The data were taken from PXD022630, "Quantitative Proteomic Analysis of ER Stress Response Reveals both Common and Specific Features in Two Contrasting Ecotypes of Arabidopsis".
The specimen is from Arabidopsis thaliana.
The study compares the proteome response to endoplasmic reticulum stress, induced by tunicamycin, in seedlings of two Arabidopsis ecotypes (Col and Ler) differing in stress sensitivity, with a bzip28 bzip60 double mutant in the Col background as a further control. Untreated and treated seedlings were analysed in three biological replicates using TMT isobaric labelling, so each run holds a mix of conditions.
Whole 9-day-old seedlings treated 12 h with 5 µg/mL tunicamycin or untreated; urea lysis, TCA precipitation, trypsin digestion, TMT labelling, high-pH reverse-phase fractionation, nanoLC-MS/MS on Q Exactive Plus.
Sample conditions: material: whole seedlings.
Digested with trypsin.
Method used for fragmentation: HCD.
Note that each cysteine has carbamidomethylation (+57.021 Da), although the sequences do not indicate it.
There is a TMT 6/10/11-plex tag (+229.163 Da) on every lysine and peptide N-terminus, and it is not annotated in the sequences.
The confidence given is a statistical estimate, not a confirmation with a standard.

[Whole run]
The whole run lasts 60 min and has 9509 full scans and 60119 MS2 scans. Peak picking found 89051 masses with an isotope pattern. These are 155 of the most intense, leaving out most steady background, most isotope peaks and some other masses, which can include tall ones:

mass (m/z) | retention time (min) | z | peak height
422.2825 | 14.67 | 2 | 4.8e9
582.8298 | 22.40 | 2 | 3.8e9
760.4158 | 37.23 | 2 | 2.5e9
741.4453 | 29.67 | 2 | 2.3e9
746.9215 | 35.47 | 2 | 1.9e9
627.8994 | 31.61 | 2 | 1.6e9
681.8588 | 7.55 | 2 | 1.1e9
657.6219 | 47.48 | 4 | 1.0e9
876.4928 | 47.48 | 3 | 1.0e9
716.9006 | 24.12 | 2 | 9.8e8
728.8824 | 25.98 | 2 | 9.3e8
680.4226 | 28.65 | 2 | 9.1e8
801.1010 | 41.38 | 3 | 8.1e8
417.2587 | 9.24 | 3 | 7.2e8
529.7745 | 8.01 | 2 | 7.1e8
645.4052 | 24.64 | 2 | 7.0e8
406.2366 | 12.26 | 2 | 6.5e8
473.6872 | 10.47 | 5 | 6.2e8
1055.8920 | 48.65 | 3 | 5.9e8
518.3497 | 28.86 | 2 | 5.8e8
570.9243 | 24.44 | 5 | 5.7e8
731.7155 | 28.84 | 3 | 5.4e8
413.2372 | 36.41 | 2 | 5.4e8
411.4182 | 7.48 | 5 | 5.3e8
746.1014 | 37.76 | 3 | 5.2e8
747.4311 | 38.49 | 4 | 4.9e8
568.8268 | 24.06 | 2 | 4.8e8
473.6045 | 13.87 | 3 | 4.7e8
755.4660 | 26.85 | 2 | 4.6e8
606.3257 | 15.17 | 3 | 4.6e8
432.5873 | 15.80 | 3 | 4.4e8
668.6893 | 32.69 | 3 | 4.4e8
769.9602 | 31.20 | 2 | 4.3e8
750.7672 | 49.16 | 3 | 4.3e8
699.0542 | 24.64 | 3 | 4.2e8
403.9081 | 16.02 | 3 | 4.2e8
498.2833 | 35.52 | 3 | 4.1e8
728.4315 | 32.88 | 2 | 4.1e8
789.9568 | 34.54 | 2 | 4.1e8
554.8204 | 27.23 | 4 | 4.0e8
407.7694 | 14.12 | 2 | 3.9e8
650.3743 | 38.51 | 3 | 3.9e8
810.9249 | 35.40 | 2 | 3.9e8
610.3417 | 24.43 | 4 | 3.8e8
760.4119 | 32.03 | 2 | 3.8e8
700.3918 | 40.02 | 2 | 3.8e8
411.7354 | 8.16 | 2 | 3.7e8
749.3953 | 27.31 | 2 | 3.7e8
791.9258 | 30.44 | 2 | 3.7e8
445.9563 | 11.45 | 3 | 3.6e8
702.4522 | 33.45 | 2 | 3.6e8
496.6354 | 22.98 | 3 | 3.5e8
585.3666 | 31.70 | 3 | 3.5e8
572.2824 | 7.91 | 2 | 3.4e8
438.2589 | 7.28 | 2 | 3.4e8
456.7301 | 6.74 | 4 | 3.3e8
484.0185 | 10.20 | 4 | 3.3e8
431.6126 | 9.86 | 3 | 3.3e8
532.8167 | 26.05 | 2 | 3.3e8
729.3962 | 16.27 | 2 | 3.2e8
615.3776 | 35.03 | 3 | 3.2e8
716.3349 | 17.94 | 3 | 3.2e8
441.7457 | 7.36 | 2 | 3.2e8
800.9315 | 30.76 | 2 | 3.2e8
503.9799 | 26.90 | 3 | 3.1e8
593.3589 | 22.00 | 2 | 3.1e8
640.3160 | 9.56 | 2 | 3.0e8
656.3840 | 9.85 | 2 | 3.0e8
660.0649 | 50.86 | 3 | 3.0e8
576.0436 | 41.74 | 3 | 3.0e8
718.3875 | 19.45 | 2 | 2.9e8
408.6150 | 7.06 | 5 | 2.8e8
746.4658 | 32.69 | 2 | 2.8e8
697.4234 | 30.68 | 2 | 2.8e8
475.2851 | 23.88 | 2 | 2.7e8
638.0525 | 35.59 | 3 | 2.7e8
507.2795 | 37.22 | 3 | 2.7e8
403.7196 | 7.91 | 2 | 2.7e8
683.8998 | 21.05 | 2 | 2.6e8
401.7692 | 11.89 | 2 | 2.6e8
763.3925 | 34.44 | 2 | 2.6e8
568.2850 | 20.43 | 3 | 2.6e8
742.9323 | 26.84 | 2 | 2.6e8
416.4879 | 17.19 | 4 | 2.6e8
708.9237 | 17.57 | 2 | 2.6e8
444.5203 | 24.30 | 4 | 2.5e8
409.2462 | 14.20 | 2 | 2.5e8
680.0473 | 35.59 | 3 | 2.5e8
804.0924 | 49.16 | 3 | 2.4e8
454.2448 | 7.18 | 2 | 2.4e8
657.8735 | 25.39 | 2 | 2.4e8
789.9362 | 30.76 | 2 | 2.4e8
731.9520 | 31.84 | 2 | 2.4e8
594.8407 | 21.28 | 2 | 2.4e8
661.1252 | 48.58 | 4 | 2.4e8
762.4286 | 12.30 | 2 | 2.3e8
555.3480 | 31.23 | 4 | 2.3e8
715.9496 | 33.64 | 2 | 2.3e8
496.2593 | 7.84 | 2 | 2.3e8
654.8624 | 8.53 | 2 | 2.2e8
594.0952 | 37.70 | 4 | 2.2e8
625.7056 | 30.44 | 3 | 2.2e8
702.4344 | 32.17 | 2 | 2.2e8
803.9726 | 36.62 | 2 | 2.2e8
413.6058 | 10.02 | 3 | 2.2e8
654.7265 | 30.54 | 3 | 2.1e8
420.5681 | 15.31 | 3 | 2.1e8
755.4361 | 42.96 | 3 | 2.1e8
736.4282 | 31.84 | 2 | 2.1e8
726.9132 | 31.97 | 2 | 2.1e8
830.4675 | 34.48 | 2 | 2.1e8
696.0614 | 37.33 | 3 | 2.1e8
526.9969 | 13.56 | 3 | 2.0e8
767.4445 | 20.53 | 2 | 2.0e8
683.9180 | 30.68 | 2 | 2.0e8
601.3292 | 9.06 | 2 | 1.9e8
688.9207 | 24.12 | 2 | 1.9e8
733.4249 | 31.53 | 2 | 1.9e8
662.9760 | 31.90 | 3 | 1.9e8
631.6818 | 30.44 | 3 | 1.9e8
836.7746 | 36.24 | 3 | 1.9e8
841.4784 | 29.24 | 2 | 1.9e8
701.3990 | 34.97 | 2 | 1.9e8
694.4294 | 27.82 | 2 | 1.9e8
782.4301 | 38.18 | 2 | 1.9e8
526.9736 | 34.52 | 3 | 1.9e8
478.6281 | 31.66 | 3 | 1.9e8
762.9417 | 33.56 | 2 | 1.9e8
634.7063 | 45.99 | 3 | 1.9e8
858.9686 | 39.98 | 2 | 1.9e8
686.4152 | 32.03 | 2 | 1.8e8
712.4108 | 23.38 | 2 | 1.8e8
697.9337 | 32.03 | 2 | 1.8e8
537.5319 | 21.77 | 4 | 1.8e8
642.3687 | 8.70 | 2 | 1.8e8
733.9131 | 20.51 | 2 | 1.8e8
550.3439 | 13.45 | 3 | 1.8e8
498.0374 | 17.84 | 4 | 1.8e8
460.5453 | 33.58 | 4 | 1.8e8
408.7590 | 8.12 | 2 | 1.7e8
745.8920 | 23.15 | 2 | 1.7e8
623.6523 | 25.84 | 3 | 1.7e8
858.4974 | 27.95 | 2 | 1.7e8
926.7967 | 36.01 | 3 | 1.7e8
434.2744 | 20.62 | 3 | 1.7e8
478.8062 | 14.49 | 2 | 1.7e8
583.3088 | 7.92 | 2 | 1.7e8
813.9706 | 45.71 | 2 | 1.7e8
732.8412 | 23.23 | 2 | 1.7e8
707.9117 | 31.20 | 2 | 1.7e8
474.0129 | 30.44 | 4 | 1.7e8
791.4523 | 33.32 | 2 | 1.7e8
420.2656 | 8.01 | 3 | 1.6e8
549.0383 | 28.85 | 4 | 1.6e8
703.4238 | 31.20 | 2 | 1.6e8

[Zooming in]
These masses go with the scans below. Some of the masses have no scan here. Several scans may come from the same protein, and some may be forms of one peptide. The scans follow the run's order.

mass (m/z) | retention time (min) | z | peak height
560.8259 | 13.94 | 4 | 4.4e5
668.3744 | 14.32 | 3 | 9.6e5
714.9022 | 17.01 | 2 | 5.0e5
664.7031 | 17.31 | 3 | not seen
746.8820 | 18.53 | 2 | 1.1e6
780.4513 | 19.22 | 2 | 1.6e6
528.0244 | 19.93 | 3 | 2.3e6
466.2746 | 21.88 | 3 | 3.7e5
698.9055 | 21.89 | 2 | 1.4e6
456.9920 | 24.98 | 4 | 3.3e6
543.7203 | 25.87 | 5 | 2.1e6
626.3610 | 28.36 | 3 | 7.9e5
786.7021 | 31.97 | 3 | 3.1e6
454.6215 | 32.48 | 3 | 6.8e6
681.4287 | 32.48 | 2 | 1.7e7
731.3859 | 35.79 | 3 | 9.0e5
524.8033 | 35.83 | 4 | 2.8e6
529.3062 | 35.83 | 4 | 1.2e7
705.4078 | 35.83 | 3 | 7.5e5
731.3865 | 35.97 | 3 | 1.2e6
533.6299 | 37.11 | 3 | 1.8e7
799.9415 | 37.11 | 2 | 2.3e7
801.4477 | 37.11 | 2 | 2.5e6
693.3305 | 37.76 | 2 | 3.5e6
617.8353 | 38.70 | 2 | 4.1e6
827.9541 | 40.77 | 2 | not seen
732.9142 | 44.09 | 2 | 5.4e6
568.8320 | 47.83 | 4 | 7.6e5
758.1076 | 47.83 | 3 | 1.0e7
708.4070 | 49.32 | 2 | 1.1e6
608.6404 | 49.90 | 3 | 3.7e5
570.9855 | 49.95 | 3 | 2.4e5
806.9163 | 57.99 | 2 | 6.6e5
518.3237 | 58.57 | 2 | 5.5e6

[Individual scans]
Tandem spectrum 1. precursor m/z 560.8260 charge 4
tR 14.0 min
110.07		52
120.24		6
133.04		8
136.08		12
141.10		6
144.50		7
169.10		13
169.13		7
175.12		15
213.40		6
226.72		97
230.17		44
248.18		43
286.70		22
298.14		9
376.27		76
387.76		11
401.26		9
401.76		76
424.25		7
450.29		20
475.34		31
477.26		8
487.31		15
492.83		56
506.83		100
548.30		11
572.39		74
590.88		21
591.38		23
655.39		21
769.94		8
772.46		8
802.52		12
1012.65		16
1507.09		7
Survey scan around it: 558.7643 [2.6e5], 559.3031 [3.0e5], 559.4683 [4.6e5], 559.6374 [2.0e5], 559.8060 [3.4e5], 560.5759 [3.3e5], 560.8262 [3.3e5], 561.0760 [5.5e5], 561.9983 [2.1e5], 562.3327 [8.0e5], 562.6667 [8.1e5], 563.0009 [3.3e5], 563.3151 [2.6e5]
Ranked matches:
  KSQPIPAENN(+0.98)EPVK isolated at M+1	50%
  KSQPIPAEN(+0.98)NEPVK isolated at M+1	40%
Source protein: Protein disulfide isomerase-like 1-2 (PDIL1-2, Q9SRG3) (or a close relative)
Fragment annotation (top candidate): 141.10 is internal PA-CO, 169.10 is internal PA, 230.17 is intact tag, 286.70 is y3^2, 298.14 is internal PAE, 376.27 is y1, 401.76 is b3^2, 450.29 is b4^2, 475.34 is y2, 506.83 is b5^2, 572.39 is y3, 590.88 is b7^2, 591.38 is b7^2 iso1, 655.39 is b8^2, 769.94 is b10^2, 802.52 is b3, 1012.65 is b5

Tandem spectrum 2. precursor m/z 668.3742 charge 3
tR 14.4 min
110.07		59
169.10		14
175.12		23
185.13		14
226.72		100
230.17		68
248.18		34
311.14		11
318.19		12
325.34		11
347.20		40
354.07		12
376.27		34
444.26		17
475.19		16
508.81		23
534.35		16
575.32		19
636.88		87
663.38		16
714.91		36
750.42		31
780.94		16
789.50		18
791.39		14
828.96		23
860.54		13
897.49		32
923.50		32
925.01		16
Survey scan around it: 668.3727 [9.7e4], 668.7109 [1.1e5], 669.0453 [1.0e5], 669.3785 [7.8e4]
Ranked matches:
  VDSQKPVTDIDATR	90%
Source protein: hypothetical protein (AT9943_LOCUS8052, A0A7G2ECV3)
Fragment annotation: 175.12 is y1, 230.17 is intact tag, 347.20 is y3, 444.26 is b2, 508.81 is b5^2, 575.32 is y5, 714.91 is b9^2, 791.39 is y7, 828.96 is b11^2

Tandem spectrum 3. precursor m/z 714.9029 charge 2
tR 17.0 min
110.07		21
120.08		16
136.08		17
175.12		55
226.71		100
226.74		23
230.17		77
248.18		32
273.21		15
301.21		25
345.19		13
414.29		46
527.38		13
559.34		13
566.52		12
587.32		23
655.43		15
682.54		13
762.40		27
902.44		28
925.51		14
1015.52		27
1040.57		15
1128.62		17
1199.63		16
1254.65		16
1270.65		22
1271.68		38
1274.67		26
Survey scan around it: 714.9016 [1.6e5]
Ranked matches:
  ALIGAGQAEVDR	99%
Source protein: Cycloartenol synthase (CAS1, P38605)
Fragment annotation: 175.12 is y1, 230.17 is intact tag, 273.21 is a1, 301.21 is b1, 414.29 is b2, 527.38 is b3, 655.43 is b5, 902.44 is y9, 1015.52 is y10, 1040.57 is b9, 1128.62 is y11, 1254.65 is b11

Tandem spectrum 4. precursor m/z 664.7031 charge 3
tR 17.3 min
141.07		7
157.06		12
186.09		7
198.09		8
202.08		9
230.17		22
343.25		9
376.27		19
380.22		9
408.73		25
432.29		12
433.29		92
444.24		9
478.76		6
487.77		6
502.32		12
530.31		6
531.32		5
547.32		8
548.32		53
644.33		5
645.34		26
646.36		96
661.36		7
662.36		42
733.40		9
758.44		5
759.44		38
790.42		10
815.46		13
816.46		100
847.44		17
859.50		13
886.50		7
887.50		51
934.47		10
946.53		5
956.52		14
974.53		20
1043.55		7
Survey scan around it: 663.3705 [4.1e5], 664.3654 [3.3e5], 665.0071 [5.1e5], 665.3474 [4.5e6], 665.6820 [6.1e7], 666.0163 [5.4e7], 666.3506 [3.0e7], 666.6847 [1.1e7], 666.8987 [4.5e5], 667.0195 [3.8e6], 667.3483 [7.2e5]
Ranked matches:
  LFSESLLVDPNDGK	90%
Source protein: a variant or close relative of hypothetical protein (AT9943_LOCUS8052, A0A7G2ECV3)
Fragment annotation: 230.17 is intact tag, 343.25 is b1, 376.27 is y1, 433.29 is y2, 530.31 is y3-H2O, 548.32 is y3, 662.36 is y4
Probably mixed in: LTSDLGASSSGGANNGK (3+), giving 646.36 is b4, 759.44 is b5, 816.46 is b6, 887.50 is b7, 974.53 is b8

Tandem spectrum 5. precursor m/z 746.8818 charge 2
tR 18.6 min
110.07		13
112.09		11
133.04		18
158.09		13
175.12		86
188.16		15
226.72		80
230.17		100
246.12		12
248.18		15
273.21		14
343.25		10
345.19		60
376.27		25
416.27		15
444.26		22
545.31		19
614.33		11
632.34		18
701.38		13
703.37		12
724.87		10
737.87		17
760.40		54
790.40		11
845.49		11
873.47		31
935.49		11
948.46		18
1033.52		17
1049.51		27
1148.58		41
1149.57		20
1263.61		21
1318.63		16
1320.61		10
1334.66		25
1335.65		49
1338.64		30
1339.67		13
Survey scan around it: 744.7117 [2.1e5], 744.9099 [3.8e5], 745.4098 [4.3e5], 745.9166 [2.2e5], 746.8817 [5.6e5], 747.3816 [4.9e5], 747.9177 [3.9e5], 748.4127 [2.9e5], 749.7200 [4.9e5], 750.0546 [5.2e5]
Ranked matches:
  DVTSAGICIGDR	99%
Source protein: Nuclear pore complex protein NUP155 (NUP155, F4HXV6)
Fragment annotation: 112.09 is Imm-R-NH3, 133.04 is Imm-C(cam), 158.09 is y1-NH3, 175.12 is y1, 230.17 is intact tag, 345.19 is b1, 416.27 is a2, 444.26 is b2, 545.31 is b3, 614.33 is b4-H2O, 632.34 is b4, 703.37 is b5, 737.87 is precursor-H2O^2, 760.40 is b6, 790.40 is y7, 845.49 is a7, 873.47 is b7, 948.46 is y9, 1033.52 is b8, 1049.51 is y10, 1148.58 is y11, 1149.57 is y11 iso1, 1318.63 is b11

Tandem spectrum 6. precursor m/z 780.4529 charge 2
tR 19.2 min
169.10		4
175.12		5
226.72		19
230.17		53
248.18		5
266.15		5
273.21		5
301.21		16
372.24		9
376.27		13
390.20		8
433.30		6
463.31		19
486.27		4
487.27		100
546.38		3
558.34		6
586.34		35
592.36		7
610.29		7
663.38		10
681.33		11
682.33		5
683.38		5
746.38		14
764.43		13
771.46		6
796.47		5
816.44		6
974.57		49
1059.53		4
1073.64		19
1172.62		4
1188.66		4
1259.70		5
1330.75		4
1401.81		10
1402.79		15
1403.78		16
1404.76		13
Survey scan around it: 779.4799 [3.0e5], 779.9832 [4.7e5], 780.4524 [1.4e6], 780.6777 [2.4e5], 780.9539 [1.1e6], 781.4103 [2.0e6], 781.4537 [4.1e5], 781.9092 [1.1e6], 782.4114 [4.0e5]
Ranked matches:
  AADVPLTAESK	99%
Source protein: Acyl carrier protein 4, chloroplastic (ACP4, Q9SW21)
Fragment annotation: 230.17 is intact tag, 273.21 is a1, 301.21 is b1, 372.24 is b2, 376.27 is y1, 463.31 is y2, 487.27 is b3, 558.34 is a4, 586.34 is b4, 663.38 is y4, 683.38 is b5, 764.43 is y5, 796.47 is b6, 974.57 is y7, 1073.64 is y8, 1188.66 is y9, 1259.70 is y10

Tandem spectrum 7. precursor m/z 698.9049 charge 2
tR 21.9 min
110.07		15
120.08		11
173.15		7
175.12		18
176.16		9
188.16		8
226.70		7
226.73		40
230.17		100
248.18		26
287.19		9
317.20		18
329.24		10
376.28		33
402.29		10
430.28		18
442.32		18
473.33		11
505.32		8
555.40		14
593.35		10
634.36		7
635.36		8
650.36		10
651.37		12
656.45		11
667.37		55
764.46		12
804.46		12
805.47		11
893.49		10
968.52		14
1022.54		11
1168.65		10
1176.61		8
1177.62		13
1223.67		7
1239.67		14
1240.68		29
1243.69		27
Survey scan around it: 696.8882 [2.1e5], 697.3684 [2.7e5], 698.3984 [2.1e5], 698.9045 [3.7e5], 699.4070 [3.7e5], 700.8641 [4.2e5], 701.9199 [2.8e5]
Ranked matches:
  SLYGIEEK	99%
Source protein: hypothetical protein (AXX17_At5g01860, A0A178UEN5)
Fragment annotation: 230.17 is intact tag, 317.20 is b1, 376.28 is y1, 402.29 is a2, 430.28 is b2, 505.32 is y2, 593.35 is b3, 634.36 is y3, 650.36 is b4, 804.46 is y5, 805.47 is y5 iso1

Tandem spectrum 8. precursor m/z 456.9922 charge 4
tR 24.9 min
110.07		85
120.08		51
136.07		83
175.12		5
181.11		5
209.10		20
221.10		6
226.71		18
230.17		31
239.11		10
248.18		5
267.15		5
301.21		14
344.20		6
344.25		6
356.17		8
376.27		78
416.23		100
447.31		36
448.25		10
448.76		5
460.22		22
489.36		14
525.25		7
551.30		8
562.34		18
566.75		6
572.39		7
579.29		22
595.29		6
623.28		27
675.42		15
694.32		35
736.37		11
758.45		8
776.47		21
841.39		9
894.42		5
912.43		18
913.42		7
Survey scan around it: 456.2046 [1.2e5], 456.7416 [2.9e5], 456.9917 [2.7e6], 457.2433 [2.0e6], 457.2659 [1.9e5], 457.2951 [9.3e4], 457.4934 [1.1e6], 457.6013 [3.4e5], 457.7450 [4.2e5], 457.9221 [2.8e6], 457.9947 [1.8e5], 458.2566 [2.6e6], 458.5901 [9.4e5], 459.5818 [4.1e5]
Ranked matches:
  ADYDFAHTLDAK	99%
Source protein: Protein disulfide isomerase-like 1-2 (PDIL1-2, Q9SRG3)
Fragment annotation: 110.07 is Imm-H, 120.08 is Imm-F, 136.07 is Imm-Y, 181.11 is internal AH-CO, 209.10 is internal AH, 221.10 is internal HT-H2O, 230.17 is intact tag, 239.11 is internal HT, 301.21 is b1, 356.17 is internal FAH, 376.27 is y1, 416.23 is b2, 447.31 is y2, 525.25 is b7^2, 551.30 is a3, 562.34 is y3, 579.29 is b3, 675.42 is y4, 694.32 is b4, 758.45 is y5-H2O, 776.47 is y5, 841.39 is b5, 894.42 is b6-H2O, 912.43 is b6, 913.42 is b6 iso1

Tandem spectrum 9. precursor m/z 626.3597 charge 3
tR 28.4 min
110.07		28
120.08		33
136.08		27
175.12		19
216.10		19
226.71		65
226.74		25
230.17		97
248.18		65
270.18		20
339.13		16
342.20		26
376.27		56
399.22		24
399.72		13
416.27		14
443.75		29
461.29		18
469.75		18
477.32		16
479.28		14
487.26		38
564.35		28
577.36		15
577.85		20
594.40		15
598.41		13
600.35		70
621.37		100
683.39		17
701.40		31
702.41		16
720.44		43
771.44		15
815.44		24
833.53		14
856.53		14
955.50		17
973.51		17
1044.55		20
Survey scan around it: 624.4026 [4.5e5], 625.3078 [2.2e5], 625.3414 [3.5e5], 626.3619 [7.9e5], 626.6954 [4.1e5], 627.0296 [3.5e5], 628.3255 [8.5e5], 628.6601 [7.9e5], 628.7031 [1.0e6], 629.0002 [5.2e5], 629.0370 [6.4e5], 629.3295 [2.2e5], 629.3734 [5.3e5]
Ranked matches:
  ADAITNASAIVGSTK	99%
Source protein: hypothetical protein (AT9943_LOCUS8052, A0A7G2ECV3)
Fragment annotation: 216.10 is internal TN, 230.17 is intact tag, 270.18 is internal IVG, 376.27 is y1, 477.32 is y2, 564.35 is y3, 600.35 is b4, 621.37 is y4, 683.39 is b5-H2O, 701.40 is b5, 702.41 is b5 iso1, 720.44 is y5, 815.44 is b6, 833.53 is y6, 955.50 is b8-H2O, 973.51 is b8, 1044.55 is b9

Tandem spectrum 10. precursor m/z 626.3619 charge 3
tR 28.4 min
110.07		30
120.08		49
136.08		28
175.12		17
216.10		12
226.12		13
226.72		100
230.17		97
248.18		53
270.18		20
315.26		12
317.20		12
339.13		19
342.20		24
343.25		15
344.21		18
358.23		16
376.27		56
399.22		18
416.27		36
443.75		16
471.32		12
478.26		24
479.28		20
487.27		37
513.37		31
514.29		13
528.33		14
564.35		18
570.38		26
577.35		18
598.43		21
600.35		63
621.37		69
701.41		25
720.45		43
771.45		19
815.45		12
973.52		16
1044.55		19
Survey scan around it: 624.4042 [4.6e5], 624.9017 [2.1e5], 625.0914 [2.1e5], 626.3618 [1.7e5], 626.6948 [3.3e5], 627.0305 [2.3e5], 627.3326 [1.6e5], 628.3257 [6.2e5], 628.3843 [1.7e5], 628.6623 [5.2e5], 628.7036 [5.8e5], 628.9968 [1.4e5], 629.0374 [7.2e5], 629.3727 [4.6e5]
Same precursor as scan 9 and at about the same time. Recurring here: scan 9's b5, b6, b8, b9, y1, y3, y4 and y5.
Ranked matches:
  ADAITNASAIVGSTK	99%
Source protein: hypothetical protein (AT9943_LOCUS8052, A0A7G2ECV3)
Fragment annotation: 230.17 is intact tag, 270.18 is internal IVG, 376.27 is y1, 487.27 is b3, 564.35 is y3, 600.35 is b4, 621.37 is y4, 701.41 is b5, 720.45 is y5, 815.45 is b6, 973.52 is b8, 1044.55 is b9

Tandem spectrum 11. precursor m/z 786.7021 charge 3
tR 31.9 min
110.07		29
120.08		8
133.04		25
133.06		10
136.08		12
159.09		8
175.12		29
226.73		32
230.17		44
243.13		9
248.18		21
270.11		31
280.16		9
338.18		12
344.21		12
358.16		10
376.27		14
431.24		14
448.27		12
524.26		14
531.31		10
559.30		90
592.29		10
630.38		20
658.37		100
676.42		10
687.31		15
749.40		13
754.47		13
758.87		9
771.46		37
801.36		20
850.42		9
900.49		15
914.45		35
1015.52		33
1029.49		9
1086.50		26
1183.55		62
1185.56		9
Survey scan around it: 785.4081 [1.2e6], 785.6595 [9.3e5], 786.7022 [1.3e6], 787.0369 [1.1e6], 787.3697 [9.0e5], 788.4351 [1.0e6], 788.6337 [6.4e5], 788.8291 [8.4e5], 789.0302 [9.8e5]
Ranked matches:
  NSQVLEDCPGDLNYWYR	99%
Source protein: Cycloartenol synthase (CAS1, P38605)
Fragment annotation: 133.04 is Imm-C(cam), 136.08 is Imm-Y, 159.09 is Imm-W, 175.12 is y1, 230.17 is intact tag, 243.13 is internal LE, 270.11 is internal PGD, 338.18 is y2, 344.21 is b1, 358.16 is internal LED, 431.24 is b2, 524.26 is y3, 531.31 is a3, 559.30 is b3, 630.38 is a4, 658.37 is b4, 771.46 is b5, 801.36 is y5, 900.49 is b6, 914.45 is y6, 1015.52 is b7, 1086.50 is y8, 1183.55 is y9

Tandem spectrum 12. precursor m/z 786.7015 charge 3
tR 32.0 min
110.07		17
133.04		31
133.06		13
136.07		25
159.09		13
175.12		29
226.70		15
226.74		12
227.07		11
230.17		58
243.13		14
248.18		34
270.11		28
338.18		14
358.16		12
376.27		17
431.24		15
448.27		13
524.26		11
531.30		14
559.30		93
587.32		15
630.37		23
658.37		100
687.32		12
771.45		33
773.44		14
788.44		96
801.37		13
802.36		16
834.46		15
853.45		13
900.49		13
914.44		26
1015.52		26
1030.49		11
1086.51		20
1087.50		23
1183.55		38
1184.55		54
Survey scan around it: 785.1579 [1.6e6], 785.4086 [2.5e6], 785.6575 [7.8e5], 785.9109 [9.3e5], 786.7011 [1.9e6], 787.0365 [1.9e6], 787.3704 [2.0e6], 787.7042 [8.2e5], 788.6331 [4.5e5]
The same precursor as scan 11 and at about the same time. Recurring here: that scan's b7, y1, y2, y3, y5, y6, y8 and y9.
Ranked matches:
  NSQVLEDCPGDLNYWYR	99%
Source protein: Cycloartenol synthase (CAS1, P38605)
Fragment annotation: 133.04 is Imm-C(cam), 136.07 is Imm-Y, 159.09 is Imm-W, 175.12 is y1, 230.17 is intact tag, 243.13 is internal LE, 270.11 is internal PGD, 338.18 is y2, 358.16 is internal LED, 431.24 is b2, 524.26 is y3, 531.30 is a3, 559.30 is b3, 630.37 is a4, 658.37 is b4, 687.32 is y4, 771.45 is b5, 801.37 is y5, 900.49 is b6, 914.44 is y6, 1015.52 is b7, 1086.51 is y8, 1087.50 is y8 iso1, 1183.55 is y9, 1184.55 is y9 iso1

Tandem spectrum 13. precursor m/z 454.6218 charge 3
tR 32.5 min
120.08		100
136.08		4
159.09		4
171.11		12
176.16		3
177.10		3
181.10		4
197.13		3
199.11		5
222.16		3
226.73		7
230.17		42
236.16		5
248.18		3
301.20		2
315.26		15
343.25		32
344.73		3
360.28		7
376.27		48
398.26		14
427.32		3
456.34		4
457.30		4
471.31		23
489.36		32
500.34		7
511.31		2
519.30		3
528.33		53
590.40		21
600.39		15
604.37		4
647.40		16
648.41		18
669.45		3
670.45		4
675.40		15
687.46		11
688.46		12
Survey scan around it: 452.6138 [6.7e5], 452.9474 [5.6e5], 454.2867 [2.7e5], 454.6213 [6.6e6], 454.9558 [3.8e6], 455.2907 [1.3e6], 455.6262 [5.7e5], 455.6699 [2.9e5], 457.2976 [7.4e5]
Ranked matches:
  IQGFPTLK	99%
Source protein: Protein disulfide isomerase-like 1-2 (PDIL1-2, Q9SRG3)
Fragment annotation: 120.08 is Imm-F, 171.11 is internal PT-CO, 181.10 is internal PT-H2O, 199.11 is internal PT, 230.17 is intact tag, 315.26 is a1, 343.25 is b1, 376.27 is y1, 471.31 is b2, 489.36 is y2, 500.34 is a3, 528.33 is b3, 590.40 is y3, 647.40 is a4, 669.45 is y4-H2O, 675.40 is b4, 687.46 is y4

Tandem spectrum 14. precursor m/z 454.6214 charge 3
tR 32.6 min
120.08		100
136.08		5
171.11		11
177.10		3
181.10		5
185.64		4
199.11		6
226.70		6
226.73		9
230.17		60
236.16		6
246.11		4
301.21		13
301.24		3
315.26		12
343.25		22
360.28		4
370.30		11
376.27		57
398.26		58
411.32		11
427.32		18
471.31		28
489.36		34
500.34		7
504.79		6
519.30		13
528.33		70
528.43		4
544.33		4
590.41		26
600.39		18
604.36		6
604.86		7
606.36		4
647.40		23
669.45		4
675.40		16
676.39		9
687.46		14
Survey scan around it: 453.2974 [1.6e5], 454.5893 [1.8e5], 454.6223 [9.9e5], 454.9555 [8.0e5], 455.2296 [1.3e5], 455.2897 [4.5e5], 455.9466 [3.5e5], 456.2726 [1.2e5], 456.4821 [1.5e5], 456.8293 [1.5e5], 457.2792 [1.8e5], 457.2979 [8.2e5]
Same precursor as scan 13 and at about the same time. Shared peaks include scan 13's b1, b2, b3, b4, y1, y2, y3 and y4.
Ranked matches:
  IQGFPTLK	99%
Source protein: Protein disulfide isomerase-like 1-2 (PDIL1-2, Q9SRG3)
Fragment annotation: 120.08 is Imm-F, 171.11 is internal PT-CO, 181.10 is internal PT-H2O, 199.11 is internal PT, 230.17 is intact tag, 315.26 is a1, 343.25 is b1, 376.27 is y1, 471.31 is b2, 489.36 is y2, 500.34 is a3, 528.33 is b3, 590.41 is y3, 647.40 is a4, 669.45 is y4-H2O, 675.40 is b4, 676.39 is b4 iso1, 687.46 is y4

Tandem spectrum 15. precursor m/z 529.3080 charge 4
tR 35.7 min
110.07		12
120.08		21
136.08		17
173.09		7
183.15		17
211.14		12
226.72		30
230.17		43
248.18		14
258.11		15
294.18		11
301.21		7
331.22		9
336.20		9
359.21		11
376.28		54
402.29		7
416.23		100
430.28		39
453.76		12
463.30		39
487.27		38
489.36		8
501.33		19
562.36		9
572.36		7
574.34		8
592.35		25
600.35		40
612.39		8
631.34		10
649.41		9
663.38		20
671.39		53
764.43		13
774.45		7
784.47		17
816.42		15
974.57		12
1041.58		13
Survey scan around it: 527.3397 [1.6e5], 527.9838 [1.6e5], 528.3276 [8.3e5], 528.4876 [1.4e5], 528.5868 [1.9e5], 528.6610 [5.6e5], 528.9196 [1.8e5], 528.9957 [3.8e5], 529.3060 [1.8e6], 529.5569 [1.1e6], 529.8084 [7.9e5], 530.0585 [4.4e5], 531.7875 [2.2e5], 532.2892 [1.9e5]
Compared with scan 6, the neutral mass is about 554.31 Da heavier. Recurring here: that scan's y1, y2, y4, y5 and y7. Moved by the same mass: that scan's b3 to 1041.58 (b8 here).
Ranked matches:
  EQLALAADVPLTAESK	99%
Source protein: Acyl carrier protein 4, chloroplastic (ACP4, Q9SW21)
Fragment annotation: 173.09 is internal TA, 183.15 is internal PL-CO, 211.14 is internal PL, 230.17 is intact tag, 258.11 is internal AAD, 331.22 is a1, 359.21 is b1, 376.28 is y1, 463.30 is y2, 487.27 is b2, 572.36 is a3, 574.34 is y3-H2O, 592.35 is y3, 600.35 is b3, 663.38 is y4, 671.39 is b4, 764.43 is y5, 784.47 is b5, 974.57 is y7, 1041.58 is b8

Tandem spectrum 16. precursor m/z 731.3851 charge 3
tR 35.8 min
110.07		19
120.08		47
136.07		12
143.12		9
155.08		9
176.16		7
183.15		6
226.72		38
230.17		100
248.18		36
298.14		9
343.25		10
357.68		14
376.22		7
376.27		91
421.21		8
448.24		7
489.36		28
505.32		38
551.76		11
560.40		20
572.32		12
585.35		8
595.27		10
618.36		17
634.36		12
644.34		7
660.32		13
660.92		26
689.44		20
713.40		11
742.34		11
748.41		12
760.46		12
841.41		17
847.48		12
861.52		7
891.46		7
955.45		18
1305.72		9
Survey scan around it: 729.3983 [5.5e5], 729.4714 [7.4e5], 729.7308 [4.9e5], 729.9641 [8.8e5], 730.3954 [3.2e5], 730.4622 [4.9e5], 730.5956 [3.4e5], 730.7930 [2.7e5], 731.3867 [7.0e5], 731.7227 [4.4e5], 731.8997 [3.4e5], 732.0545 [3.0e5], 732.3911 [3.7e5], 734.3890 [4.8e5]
Ranked matches:
  AM(+15.99)M(+15.99)FVNFTGATAEALK	99%
Source protein: Protein disulfide isomerase-like 1-2 (PDIL1-2, Q9SRG3)
Fragment annotation: 120.08 is Imm-F, 230.17 is intact tag, 376.27 is y1, 448.24 is b2, 489.36 is y2, 560.40 is y3, 595.27 is b3, 689.44 is y4, 742.34 is b4, 760.46 is y5, 841.41 is b5, 861.52 is y6, 891.46 is b6-CH4SO, 955.45 is b6

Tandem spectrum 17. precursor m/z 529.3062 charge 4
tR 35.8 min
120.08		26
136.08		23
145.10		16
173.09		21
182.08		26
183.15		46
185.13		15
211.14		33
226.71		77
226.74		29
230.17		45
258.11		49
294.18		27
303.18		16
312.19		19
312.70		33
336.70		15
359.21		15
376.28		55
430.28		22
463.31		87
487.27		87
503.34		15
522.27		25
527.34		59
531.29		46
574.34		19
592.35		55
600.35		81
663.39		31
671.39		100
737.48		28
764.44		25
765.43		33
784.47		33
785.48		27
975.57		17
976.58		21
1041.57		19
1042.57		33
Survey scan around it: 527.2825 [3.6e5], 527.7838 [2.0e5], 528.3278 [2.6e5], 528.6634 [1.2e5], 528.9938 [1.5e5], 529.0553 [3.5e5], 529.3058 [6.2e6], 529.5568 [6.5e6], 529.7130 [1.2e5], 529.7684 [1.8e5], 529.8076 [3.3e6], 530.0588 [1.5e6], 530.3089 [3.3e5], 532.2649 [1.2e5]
Same precursor as scan 15 and at about the same time. Shared peaks include that scan's b4, b5, b8, y1, y2, y3, y4 and y5.
Ranked matches:
  EQLALAADVPLTAESK	99%
Source protein: Acyl carrier protein 4, chloroplastic (ACP4, Q9SW21)
Fragment annotation: 145.10 is internal TA-CO, 173.09 is internal TA, 183.15 is internal PL-CO, 185.13 is internal LA, 211.14 is internal PL, 230.17 is intact tag, 258.11 is internal AAD, 294.18 is internal PLT-H2O, 312.19 is internal PLT, 359.21 is b1, 376.28 is y1, 463.31 is y2, 487.27 is b2, 574.34 is y3-H2O, 592.35 is y3, 600.35 is b3, 663.39 is y4, 671.39 is b4, 764.44 is y5, 784.47 is b5, 785.48 is b5 iso1, 1041.57 is b8

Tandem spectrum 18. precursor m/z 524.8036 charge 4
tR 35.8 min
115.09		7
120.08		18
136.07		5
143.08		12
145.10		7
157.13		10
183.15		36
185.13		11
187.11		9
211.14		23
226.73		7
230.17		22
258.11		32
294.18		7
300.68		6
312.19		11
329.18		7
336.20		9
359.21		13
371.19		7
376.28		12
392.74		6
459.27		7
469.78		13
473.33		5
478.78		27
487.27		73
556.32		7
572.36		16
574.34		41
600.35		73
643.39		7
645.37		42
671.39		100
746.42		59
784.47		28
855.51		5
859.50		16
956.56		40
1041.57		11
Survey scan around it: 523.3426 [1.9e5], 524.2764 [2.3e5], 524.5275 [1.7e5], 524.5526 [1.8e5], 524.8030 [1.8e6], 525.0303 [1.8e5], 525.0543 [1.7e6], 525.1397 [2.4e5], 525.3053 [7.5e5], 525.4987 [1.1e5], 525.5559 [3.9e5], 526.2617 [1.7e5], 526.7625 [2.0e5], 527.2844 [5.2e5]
Ranked matches:
  EQLALAADVPLTAES(-18.01)K	50%
  EQLALAADVPLTAE(-18.01)SK	40%
Too few site-determining ions to place the modification firmly.
Source protein: Acyl carrier protein 4, chloroplastic (ACP4, Q9SW21)
Fragment annotation (top candidate): 115.09 is internal AA-CO, 143.08 is internal AA, 157.13 is internal LA-CO, 183.15 is internal PL-CO, 185.13 is internal LA, 211.14 is internal PL, 230.17 is intact tag, 258.11 is internal AAD, 294.18 is internal PLT-H2O, 312.19 is internal PLT, 359.21 is b1, 371.19 is internal LAAD, 459.27 is a2, 469.78 is y7-H2O^2, 478.78 is y7^2, 487.27 is b2, 556.32 is y3-H2O, 572.36 is a3, 574.34 is y3, 600.35 is b3, 643.39 is a4, 645.37 is y4, 671.39 is b4, 746.42 is y5, 784.47 is b5, 855.51 is b6, 859.50 is y6, 956.56 is y7, 1041.57 is b8

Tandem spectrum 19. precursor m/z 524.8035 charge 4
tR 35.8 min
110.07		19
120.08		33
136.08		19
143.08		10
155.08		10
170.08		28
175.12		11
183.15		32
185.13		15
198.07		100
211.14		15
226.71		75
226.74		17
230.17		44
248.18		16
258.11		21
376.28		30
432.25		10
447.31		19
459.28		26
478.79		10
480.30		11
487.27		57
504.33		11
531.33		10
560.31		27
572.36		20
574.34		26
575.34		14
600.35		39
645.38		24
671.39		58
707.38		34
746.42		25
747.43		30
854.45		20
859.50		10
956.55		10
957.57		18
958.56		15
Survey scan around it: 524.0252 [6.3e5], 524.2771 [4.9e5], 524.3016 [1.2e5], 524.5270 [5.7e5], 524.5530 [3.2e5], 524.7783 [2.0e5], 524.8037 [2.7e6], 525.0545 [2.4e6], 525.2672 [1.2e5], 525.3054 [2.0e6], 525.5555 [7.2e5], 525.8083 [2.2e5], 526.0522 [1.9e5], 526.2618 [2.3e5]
Ranked matches:
  EQLALAADVPLTAES(-18.01)K	50%
  EQLALAADVPLTAE(-18.01)SK	40%
  something else	10%
Too few site-determining ions to place the modification firmly.
Source protein: Acyl carrier protein 4, chloroplastic (ACP4, Q9SW21)
Fragment annotation (top candidate): 230.17 is intact tag, 258.11 is internal AAD, 376.28 is y1, 459.28 is a2, 478.79 is y7^2, 487.27 is b2, 572.36 is a3, 574.34 is y3, 575.34 is y3 iso1, 600.35 is b3, 645.38 is y4, 671.39 is b4, 746.42 is y5, 859.50 is y6, 956.55 is y7

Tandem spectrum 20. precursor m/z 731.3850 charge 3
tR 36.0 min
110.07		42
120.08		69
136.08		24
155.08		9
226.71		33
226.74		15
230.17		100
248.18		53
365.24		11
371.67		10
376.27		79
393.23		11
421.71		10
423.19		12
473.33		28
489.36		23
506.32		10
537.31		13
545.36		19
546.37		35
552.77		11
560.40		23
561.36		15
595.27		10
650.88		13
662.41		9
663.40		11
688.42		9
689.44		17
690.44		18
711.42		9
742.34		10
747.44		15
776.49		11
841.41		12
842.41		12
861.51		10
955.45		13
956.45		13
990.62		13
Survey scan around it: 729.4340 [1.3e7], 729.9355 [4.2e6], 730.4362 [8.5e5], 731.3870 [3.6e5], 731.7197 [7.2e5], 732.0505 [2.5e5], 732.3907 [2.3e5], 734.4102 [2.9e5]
The same precursor as scan 16 and at about the same time. Recurring here: that scan's b4, b5, b6, y1, y2, y3, y4 and y6.
Ranked matches:
  AM(+15.99)M(+15.99)FVNFTGATAEALK	99%
Source protein: Protein disulfide isomerase-like 1-2 (PDIL1-2, Q9SRG3)
Fragment annotation: 120.08 is Imm-F, 230.17 is intact tag, 376.27 is y1, 489.36 is y2, 560.40 is y3, 595.27 is b3, 689.44 is y4, 742.34 is b4, 841.41 is b5, 842.41 is b5 iso1, 861.51 is y6, 955.45 is b6, 956.45 is b6 iso1

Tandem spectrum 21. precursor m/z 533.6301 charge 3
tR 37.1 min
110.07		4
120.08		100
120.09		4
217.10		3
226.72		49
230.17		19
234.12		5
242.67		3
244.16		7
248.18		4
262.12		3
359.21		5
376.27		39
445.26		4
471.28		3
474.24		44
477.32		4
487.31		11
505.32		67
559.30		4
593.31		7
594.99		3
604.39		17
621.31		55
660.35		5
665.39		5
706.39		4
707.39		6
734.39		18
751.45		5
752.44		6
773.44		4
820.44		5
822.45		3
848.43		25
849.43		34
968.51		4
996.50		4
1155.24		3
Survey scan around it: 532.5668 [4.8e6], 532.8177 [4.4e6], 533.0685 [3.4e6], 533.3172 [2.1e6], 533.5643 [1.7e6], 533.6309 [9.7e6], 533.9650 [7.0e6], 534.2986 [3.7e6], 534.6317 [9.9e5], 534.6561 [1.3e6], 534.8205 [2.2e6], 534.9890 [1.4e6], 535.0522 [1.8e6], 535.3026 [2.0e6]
Ranked matches:
  EDFINFVEK	99%
Source protein: Protein disulfide isomerase-like 1-2 (PDIL1-2, Q9SRG3)
Fragment annotation: 120.08 is Imm-F, 230.17 is intact tag, 234.12 is internal NF-CO, 244.16 is y2-H2O^2, 262.12 is internal NF, 359.21 is b1, 376.27 is y1, 474.24 is b2, 487.31 is y2-H2O, 505.32 is y2, 593.31 is a3, 604.39 is y3, 621.31 is b3, 706.39 is a4, 734.39 is b4, 751.45 is y4, 820.44 is a5, 848.43 is b5

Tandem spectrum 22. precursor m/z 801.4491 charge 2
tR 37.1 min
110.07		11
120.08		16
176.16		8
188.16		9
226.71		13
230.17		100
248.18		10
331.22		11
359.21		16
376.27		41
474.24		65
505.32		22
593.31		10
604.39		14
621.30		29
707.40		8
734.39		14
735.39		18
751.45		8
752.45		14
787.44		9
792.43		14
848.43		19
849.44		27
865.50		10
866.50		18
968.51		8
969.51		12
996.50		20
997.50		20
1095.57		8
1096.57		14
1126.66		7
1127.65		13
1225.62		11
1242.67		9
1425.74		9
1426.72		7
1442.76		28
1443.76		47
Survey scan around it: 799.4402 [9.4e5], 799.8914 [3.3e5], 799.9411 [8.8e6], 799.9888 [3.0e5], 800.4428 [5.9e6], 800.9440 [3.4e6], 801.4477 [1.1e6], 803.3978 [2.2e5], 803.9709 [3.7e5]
Ranked matches:
  EDFINFVEK isolated at M+3	95%
Source protein: Protein disulfide isomerase-like 1-2 (PDIL1-2, Q9SRG3)
Fragment annotation: 120.08 is Imm-F, 230.17 is intact tag, 331.22 is a1, 359.21 is b1, 376.27 is y1, 474.24 is b2, 505.32 is y2, 593.31 is a3, 604.39 is y3, 621.30 is b3, 734.39 is b4, 735.39 is b4 iso1, 751.45 is y4, 752.45 is y4 iso1, 848.43 is b5, 849.44 is b5 iso1, 865.50 is y5, 866.50 is y5 iso1

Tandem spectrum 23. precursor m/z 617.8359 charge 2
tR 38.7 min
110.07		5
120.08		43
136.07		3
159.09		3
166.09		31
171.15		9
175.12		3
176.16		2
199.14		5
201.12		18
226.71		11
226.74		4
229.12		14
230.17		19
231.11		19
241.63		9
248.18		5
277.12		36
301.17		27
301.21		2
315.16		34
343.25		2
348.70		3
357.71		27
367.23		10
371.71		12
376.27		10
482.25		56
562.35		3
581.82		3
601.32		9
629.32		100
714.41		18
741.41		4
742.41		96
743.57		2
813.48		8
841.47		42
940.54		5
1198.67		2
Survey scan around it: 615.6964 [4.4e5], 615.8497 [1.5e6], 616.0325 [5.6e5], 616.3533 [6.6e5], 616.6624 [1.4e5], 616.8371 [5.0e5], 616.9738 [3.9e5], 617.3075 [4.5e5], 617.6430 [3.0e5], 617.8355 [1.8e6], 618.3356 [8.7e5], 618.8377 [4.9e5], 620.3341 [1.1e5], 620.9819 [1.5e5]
Ranked matches:
  HDFIVVEF	99%
Source protein: Protein disulfide isomerase-like 1-2 (PDIL1-2, Q9SRG3) (or a close relative)
Fragment annotation: 110.07 is Imm-H, 120.08 is Imm-F, 166.09 is y1, 171.15 is internal VV-CO, 199.14 is internal VV, 201.12 is internal VE-CO, 229.12 is internal VE, 230.17 is intact tag, 277.12 is y2-H2O, 367.23 is b1, 371.71 is b4^2, 482.25 is b2, 601.32 is a3, 629.32 is b3, 714.41 is a4, 742.41 is b4, 813.48 is a5, 841.47 is b5, 940.54 is b6

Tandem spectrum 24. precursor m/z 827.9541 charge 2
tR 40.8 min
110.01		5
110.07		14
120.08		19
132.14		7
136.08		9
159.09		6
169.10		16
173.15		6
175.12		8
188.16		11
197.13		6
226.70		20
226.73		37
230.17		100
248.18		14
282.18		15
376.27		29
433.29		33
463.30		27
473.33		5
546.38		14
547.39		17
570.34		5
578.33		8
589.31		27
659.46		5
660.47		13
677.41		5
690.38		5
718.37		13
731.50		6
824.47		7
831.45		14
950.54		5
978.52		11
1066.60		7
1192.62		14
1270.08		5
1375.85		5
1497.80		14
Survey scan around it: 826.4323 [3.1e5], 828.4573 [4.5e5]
Ranked matches:
  PFDELFVDSK	99%
Source protein: Protein disulfide isomerase-like 1-2 (PDIL1-2, Q9SRG3)
Fragment annotation: 120.08 is Imm-F, 230.17 is intact tag, 376.27 is y1, 463.30 is y2, 578.33 is y3, 589.31 is b3, 677.41 is y4, 718.37 is b4, 824.47 is y5, 831.45 is b5, 978.52 is b6, 1066.60 is y7, 1192.62 is b8

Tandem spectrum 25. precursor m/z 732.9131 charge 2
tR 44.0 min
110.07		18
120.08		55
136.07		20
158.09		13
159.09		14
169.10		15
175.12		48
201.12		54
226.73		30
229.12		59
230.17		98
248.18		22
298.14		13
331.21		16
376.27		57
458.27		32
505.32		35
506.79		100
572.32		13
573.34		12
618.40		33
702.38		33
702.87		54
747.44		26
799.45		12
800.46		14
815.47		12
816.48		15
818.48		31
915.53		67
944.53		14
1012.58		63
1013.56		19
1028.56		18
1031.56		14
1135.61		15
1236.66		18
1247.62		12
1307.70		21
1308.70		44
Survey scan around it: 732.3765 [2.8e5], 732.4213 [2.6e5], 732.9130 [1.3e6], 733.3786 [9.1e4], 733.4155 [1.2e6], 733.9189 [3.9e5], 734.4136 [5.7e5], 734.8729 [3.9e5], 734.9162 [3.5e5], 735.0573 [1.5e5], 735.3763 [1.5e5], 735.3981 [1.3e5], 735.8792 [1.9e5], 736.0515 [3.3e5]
Ranked matches:
  TLEELQSLFR	99%
Source protein: Sugar transporter ERD6-like 6 (At1g75220, Q9FRL3)
Fragment annotation: 120.08 is Imm-F, 158.09 is y1-NH3, 175.12 is y1, 230.17 is intact tag, 331.21 is b1, 573.34 is b3, 702.38 is b4, 815.47 is b5

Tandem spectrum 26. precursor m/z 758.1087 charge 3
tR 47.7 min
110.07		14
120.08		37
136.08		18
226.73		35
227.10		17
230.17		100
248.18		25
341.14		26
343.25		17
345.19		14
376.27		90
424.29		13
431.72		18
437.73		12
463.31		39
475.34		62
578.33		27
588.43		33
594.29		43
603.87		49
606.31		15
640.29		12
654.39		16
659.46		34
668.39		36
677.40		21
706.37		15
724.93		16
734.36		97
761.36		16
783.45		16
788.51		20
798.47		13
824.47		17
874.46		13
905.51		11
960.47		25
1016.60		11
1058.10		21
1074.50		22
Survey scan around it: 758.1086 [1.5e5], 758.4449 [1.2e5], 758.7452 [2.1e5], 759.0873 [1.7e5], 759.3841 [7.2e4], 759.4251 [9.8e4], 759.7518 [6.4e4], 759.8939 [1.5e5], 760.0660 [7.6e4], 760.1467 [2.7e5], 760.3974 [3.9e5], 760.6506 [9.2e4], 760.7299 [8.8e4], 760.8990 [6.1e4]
Against scan 24, the neutral mass is about 617.41 Da heavier. Recurring here: scan 24's y1, y2, y3, y4 and y5.
Ranked matches:
  LFKPFDELFVDSK	99%
Source protein: Protein disulfide isomerase-like 1-2 (PDIL1-2, Q9SRG3)
Fragment annotation: 120.08 is Imm-F, 230.17 is intact tag, 343.25 is b1, 376.27 is y1, 424.29 is b3^2, 463.31 is y2, 578.33 is y3, 603.87 is b6^2, 668.39 is b7^2, 677.40 is y4, 724.93 is b8^2, 798.47 is b9^2, 824.47 is y5, 905.51 is b11^2

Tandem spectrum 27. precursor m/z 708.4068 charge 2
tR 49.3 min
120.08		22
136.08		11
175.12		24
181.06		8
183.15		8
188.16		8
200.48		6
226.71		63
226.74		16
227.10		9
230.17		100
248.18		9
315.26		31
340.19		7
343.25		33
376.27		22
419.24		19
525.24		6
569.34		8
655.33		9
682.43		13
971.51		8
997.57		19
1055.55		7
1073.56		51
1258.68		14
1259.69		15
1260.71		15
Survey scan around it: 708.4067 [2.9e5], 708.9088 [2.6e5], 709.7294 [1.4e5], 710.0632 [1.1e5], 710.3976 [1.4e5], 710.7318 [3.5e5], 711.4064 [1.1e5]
Ranked matches:
  LPEILSDMIR	90%
Source protein: Intermediate cleaving peptidase 55, mitochondrial (ICP55, F4HZG9)
Fragment annotation: 175.12 is y1, 230.17 is intact tag, 315.26 is a1, 340.19 is internal PEI, 343.25 is b1, 419.24 is y3, 569.34 is b3, 655.33 is internal PEILSD, 682.43 is b4, 997.57 is b7, 1055.55 is y9-H2O, 1073.56 is y9

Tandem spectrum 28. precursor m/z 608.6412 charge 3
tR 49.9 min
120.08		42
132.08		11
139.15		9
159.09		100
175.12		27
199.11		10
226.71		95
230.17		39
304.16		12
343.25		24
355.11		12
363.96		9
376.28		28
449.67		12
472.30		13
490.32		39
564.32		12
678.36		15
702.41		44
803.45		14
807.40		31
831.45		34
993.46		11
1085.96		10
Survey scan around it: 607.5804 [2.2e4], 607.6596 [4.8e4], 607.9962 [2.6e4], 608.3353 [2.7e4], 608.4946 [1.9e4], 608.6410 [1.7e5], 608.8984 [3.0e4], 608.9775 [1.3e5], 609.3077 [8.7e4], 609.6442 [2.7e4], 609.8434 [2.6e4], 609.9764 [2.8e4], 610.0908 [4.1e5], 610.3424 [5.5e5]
Ranked matches:
  IFPDEWENFLER	99%
Source protein: Callose synthase 10 (CALS10, Q9SJM0)
Fragment annotation: 120.08 is Imm-F, 159.09 is Imm-W, 175.12 is y1, 230.17 is intact tag, 304.16 is y2, 343.25 is b1, 490.32 is b2, 678.36 is y5, 702.41 is b4, 803.45 is a5, 807.40 is y6, 831.45 is b5

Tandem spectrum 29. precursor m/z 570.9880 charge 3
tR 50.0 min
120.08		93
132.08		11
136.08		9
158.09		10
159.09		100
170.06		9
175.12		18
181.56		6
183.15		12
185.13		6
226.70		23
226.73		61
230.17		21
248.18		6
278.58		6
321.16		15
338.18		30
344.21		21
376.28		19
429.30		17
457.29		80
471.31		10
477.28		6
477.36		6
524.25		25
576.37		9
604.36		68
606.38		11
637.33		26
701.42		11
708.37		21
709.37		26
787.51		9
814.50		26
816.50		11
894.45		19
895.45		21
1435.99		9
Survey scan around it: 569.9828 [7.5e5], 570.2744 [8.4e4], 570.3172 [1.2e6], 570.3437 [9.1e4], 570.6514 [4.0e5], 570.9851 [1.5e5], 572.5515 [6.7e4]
Ranked matches:
  NIFPIWALGEYR isolated at M+3	99%
Source protein: Cycloartenol synthase (CAS1, P38605) (or a close relative)
Fragment annotation: 120.08 is Imm-F, 136.08 is Imm-Y, 158.09 is y1-NH3, 159.09 is Imm-W, 175.12 is y1, 185.13 is internal AL, 230.17 is intact tag, 321.16 is y2-NH3, 338.18 is y2, 344.21 is b1, 429.30 is a2, 457.29 is b2, 524.25 is y4, 576.37 is a3, 604.36 is b3, 637.33 is y5, 701.42 is b4, 708.37 is y6, 709.37 is y6 iso1, 814.50 is b5, 894.45 is y7, 895.45 is y7 iso1

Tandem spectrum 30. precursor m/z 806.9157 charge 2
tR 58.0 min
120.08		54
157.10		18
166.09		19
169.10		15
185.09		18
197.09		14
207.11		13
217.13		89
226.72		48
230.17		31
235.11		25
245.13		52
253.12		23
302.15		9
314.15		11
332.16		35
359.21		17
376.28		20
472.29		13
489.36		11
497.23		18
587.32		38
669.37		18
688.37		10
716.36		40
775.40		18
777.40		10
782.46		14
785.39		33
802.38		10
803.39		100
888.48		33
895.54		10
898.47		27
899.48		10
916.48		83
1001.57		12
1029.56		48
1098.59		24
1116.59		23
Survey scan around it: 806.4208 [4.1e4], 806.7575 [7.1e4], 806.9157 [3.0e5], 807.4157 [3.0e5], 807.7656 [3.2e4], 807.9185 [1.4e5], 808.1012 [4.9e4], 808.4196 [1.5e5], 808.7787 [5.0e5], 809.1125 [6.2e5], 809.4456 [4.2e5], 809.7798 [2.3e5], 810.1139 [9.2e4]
Ranked matches:
  ELDESLLSPFSF	99%
Source protein: Nuclear pore complex protein NUP155 (NUP155, F4HXV6)
Fragment annotation: 120.08 is Imm-F, 157.10 is internal SP-CO, 166.09 is y1, 185.09 is internal SP, 217.13 is internal PF-CO, 230.17 is intact tag, 235.11 is y2-H2O, 245.13 is internal PF, 253.12 is y2, 314.15 is internal SPF-H2O, 332.16 is internal SPF, 359.21 is b1, 472.29 is b2, 497.23 is y4, 587.32 is b3, 688.37 is a4, 716.36 is b4, 775.40 is a5, 785.39 is b5-H2O, 803.39 is b5, 888.48 is a6, 898.47 is b6-H2O, 899.48 is b6-H2O iso1, 916.48 is b6, 1001.57 is a7, 1029.56 is b7, 1098.59 is b8-H2O, 1116.59 is b8

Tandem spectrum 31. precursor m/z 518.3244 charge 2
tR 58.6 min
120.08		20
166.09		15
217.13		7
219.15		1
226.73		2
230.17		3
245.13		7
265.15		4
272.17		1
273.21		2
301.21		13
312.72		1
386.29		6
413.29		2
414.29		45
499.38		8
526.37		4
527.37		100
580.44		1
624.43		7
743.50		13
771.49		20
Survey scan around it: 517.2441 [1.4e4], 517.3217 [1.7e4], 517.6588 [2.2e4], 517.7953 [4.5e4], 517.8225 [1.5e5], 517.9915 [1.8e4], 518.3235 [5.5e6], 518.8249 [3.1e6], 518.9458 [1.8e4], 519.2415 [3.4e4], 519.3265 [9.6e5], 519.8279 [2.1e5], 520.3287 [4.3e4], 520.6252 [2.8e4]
Ranked matches:
  ALIPFVF	99%
Source protein: 3-oxo-5-alpha-steroid 4-dehydrogenase family protein (At5g16010, Q9LFS3)
Fragment annotation: 120.08 is Imm-F, 166.09 is y1, 217.13 is internal PF-CO, 230.17 is intact tag, 245.13 is internal PF, 265.15 is y2, 273.21 is a1, 301.21 is b1, 386.29 is a2, 414.29 is b2, 499.38 is a3, 527.37 is b3, 624.43 is b4, 743.50 is a5, 771.49 is b5

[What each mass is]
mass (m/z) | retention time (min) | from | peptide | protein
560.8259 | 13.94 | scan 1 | KSQPIPAENN(+0.98)EPVK isolated at M+1 (uncertain) | PDIL1-2 (or a close relative)
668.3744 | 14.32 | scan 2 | VDSQKPVTDIDATR | hypothetical protein (A0A7G2ECV3)
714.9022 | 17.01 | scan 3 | ALIGAGQAEVDR | CAS1
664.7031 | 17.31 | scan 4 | LFSESLLVDPNDGK | a variant or close relative of hypothetical protein (A0A7G2ECV3)
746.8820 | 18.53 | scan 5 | DVTSAGICIGDR | NUP155
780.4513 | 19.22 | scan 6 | AADVPLTAESK | ACP4
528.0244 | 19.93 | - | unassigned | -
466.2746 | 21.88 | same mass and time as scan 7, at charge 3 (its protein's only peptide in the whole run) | SLYGIEEK | hypothetical protein (A0A178UEN5) (rests on one peptide)
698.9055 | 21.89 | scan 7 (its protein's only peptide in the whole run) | SLYGIEEK | hypothetical protein (A0A178UEN5) (rests on one peptide)
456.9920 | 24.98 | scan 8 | ADYDFAHTLDAK | PDIL1-2
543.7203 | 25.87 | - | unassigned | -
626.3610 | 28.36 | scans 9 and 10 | ADAITNASAIVGSTK | hypothetical protein (A0A7G2ECV3)
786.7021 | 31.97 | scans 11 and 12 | NSQVLEDCPGDLNYWYR | CAS1
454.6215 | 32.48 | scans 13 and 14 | IQGFPTLK | PDIL1-2
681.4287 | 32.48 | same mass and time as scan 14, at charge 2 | IQGFPTLK | PDIL1-2
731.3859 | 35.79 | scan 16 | AM(+15.99)M(+15.99)FVNFTGATAEALK | PDIL1-2
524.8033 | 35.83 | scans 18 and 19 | EQLALAADVPLTAES(-18.01)K (site uncertain) | ACP4
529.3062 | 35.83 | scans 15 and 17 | EQLALAADVPLTAESK | ACP4
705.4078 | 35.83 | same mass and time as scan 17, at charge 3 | EQLALAADVPLTAESK | ACP4
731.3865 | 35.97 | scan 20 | AM(+15.99)M(+15.99)FVNFTGATAEALK | PDIL1-2
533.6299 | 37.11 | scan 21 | EDFINFVEK | PDIL1-2
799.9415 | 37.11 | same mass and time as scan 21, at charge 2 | EDFINFVEK | PDIL1-2
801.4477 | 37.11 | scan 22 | EDFINFVEK isolated at M+3 | PDIL1-2
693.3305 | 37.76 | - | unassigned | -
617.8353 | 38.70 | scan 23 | HDFIVVEF | PDIL1-2 (or a close relative)
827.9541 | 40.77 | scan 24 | PFDELFVDSK | PDIL1-2
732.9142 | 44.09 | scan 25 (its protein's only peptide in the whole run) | TLEELQSLFR | At1g75220 (rests on one peptide)
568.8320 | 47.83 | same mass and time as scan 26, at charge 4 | LFKPFDELFVDSK | PDIL1-2
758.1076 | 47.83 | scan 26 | LFKPFDELFVDSK | PDIL1-2
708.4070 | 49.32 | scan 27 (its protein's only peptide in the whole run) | LPEILSDMIR | ICP55 (rests on one peptide)
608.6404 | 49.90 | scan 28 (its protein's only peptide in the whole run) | IFPDEWENFLER | CALS10 (rests on one peptide)
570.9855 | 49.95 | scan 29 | NIFPIWALGEYR isolated at M+3 | CAS1 (or a close relative)
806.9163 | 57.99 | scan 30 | ELDESLLSPFSF | NUP155
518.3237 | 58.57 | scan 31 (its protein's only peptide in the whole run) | ALIPFVF | 3-oxo-5-alpha-steroid 4-dehydrogenase family protein (Q9LFS3) (rests on one peptide)

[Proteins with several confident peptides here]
- Scans 1, 8, 13, 14, 16, 20, 21, 22, 23, 24 and 26: 8 peptides of Protein disulfide isomerase-like 1-2 (PDIL1-2, Q9SRG3). These scans cover residues 46-53, 103-110, 187-198, 213-225, 268-283, 362-375 and 469-477 of its 508 residues. 2 of the peptides could also come from a close relative.
- Scans 2, 4, 9 and 10: 3 peptides of hypothetical protein (AT9943_LOCUS8052, A0A7G2ECV3) or of its close relatives.
- Scans 3, 11, 12 and 29: 3 peptides of Cycloartenol synthase (CAS1, P38605). These scans cover residues 447-463, 686-697 and 739-750 of its 759 residues. 1 of the peptides could also come from a close relative.
- Scans 5 and 30: 2 peptides of Nuclear pore complex protein NUP155 (NUP155, F4HXV6). These scans cover residues 11-22 and 1453-1464 of its 1464 residues.
- Scans 6, 15, 17, 18 and 19: 2 peptides of Acyl carrier protein 4, chloroplastic (ACP4, Q9SW21). These scans cover residues 65-80 of its 137 residues.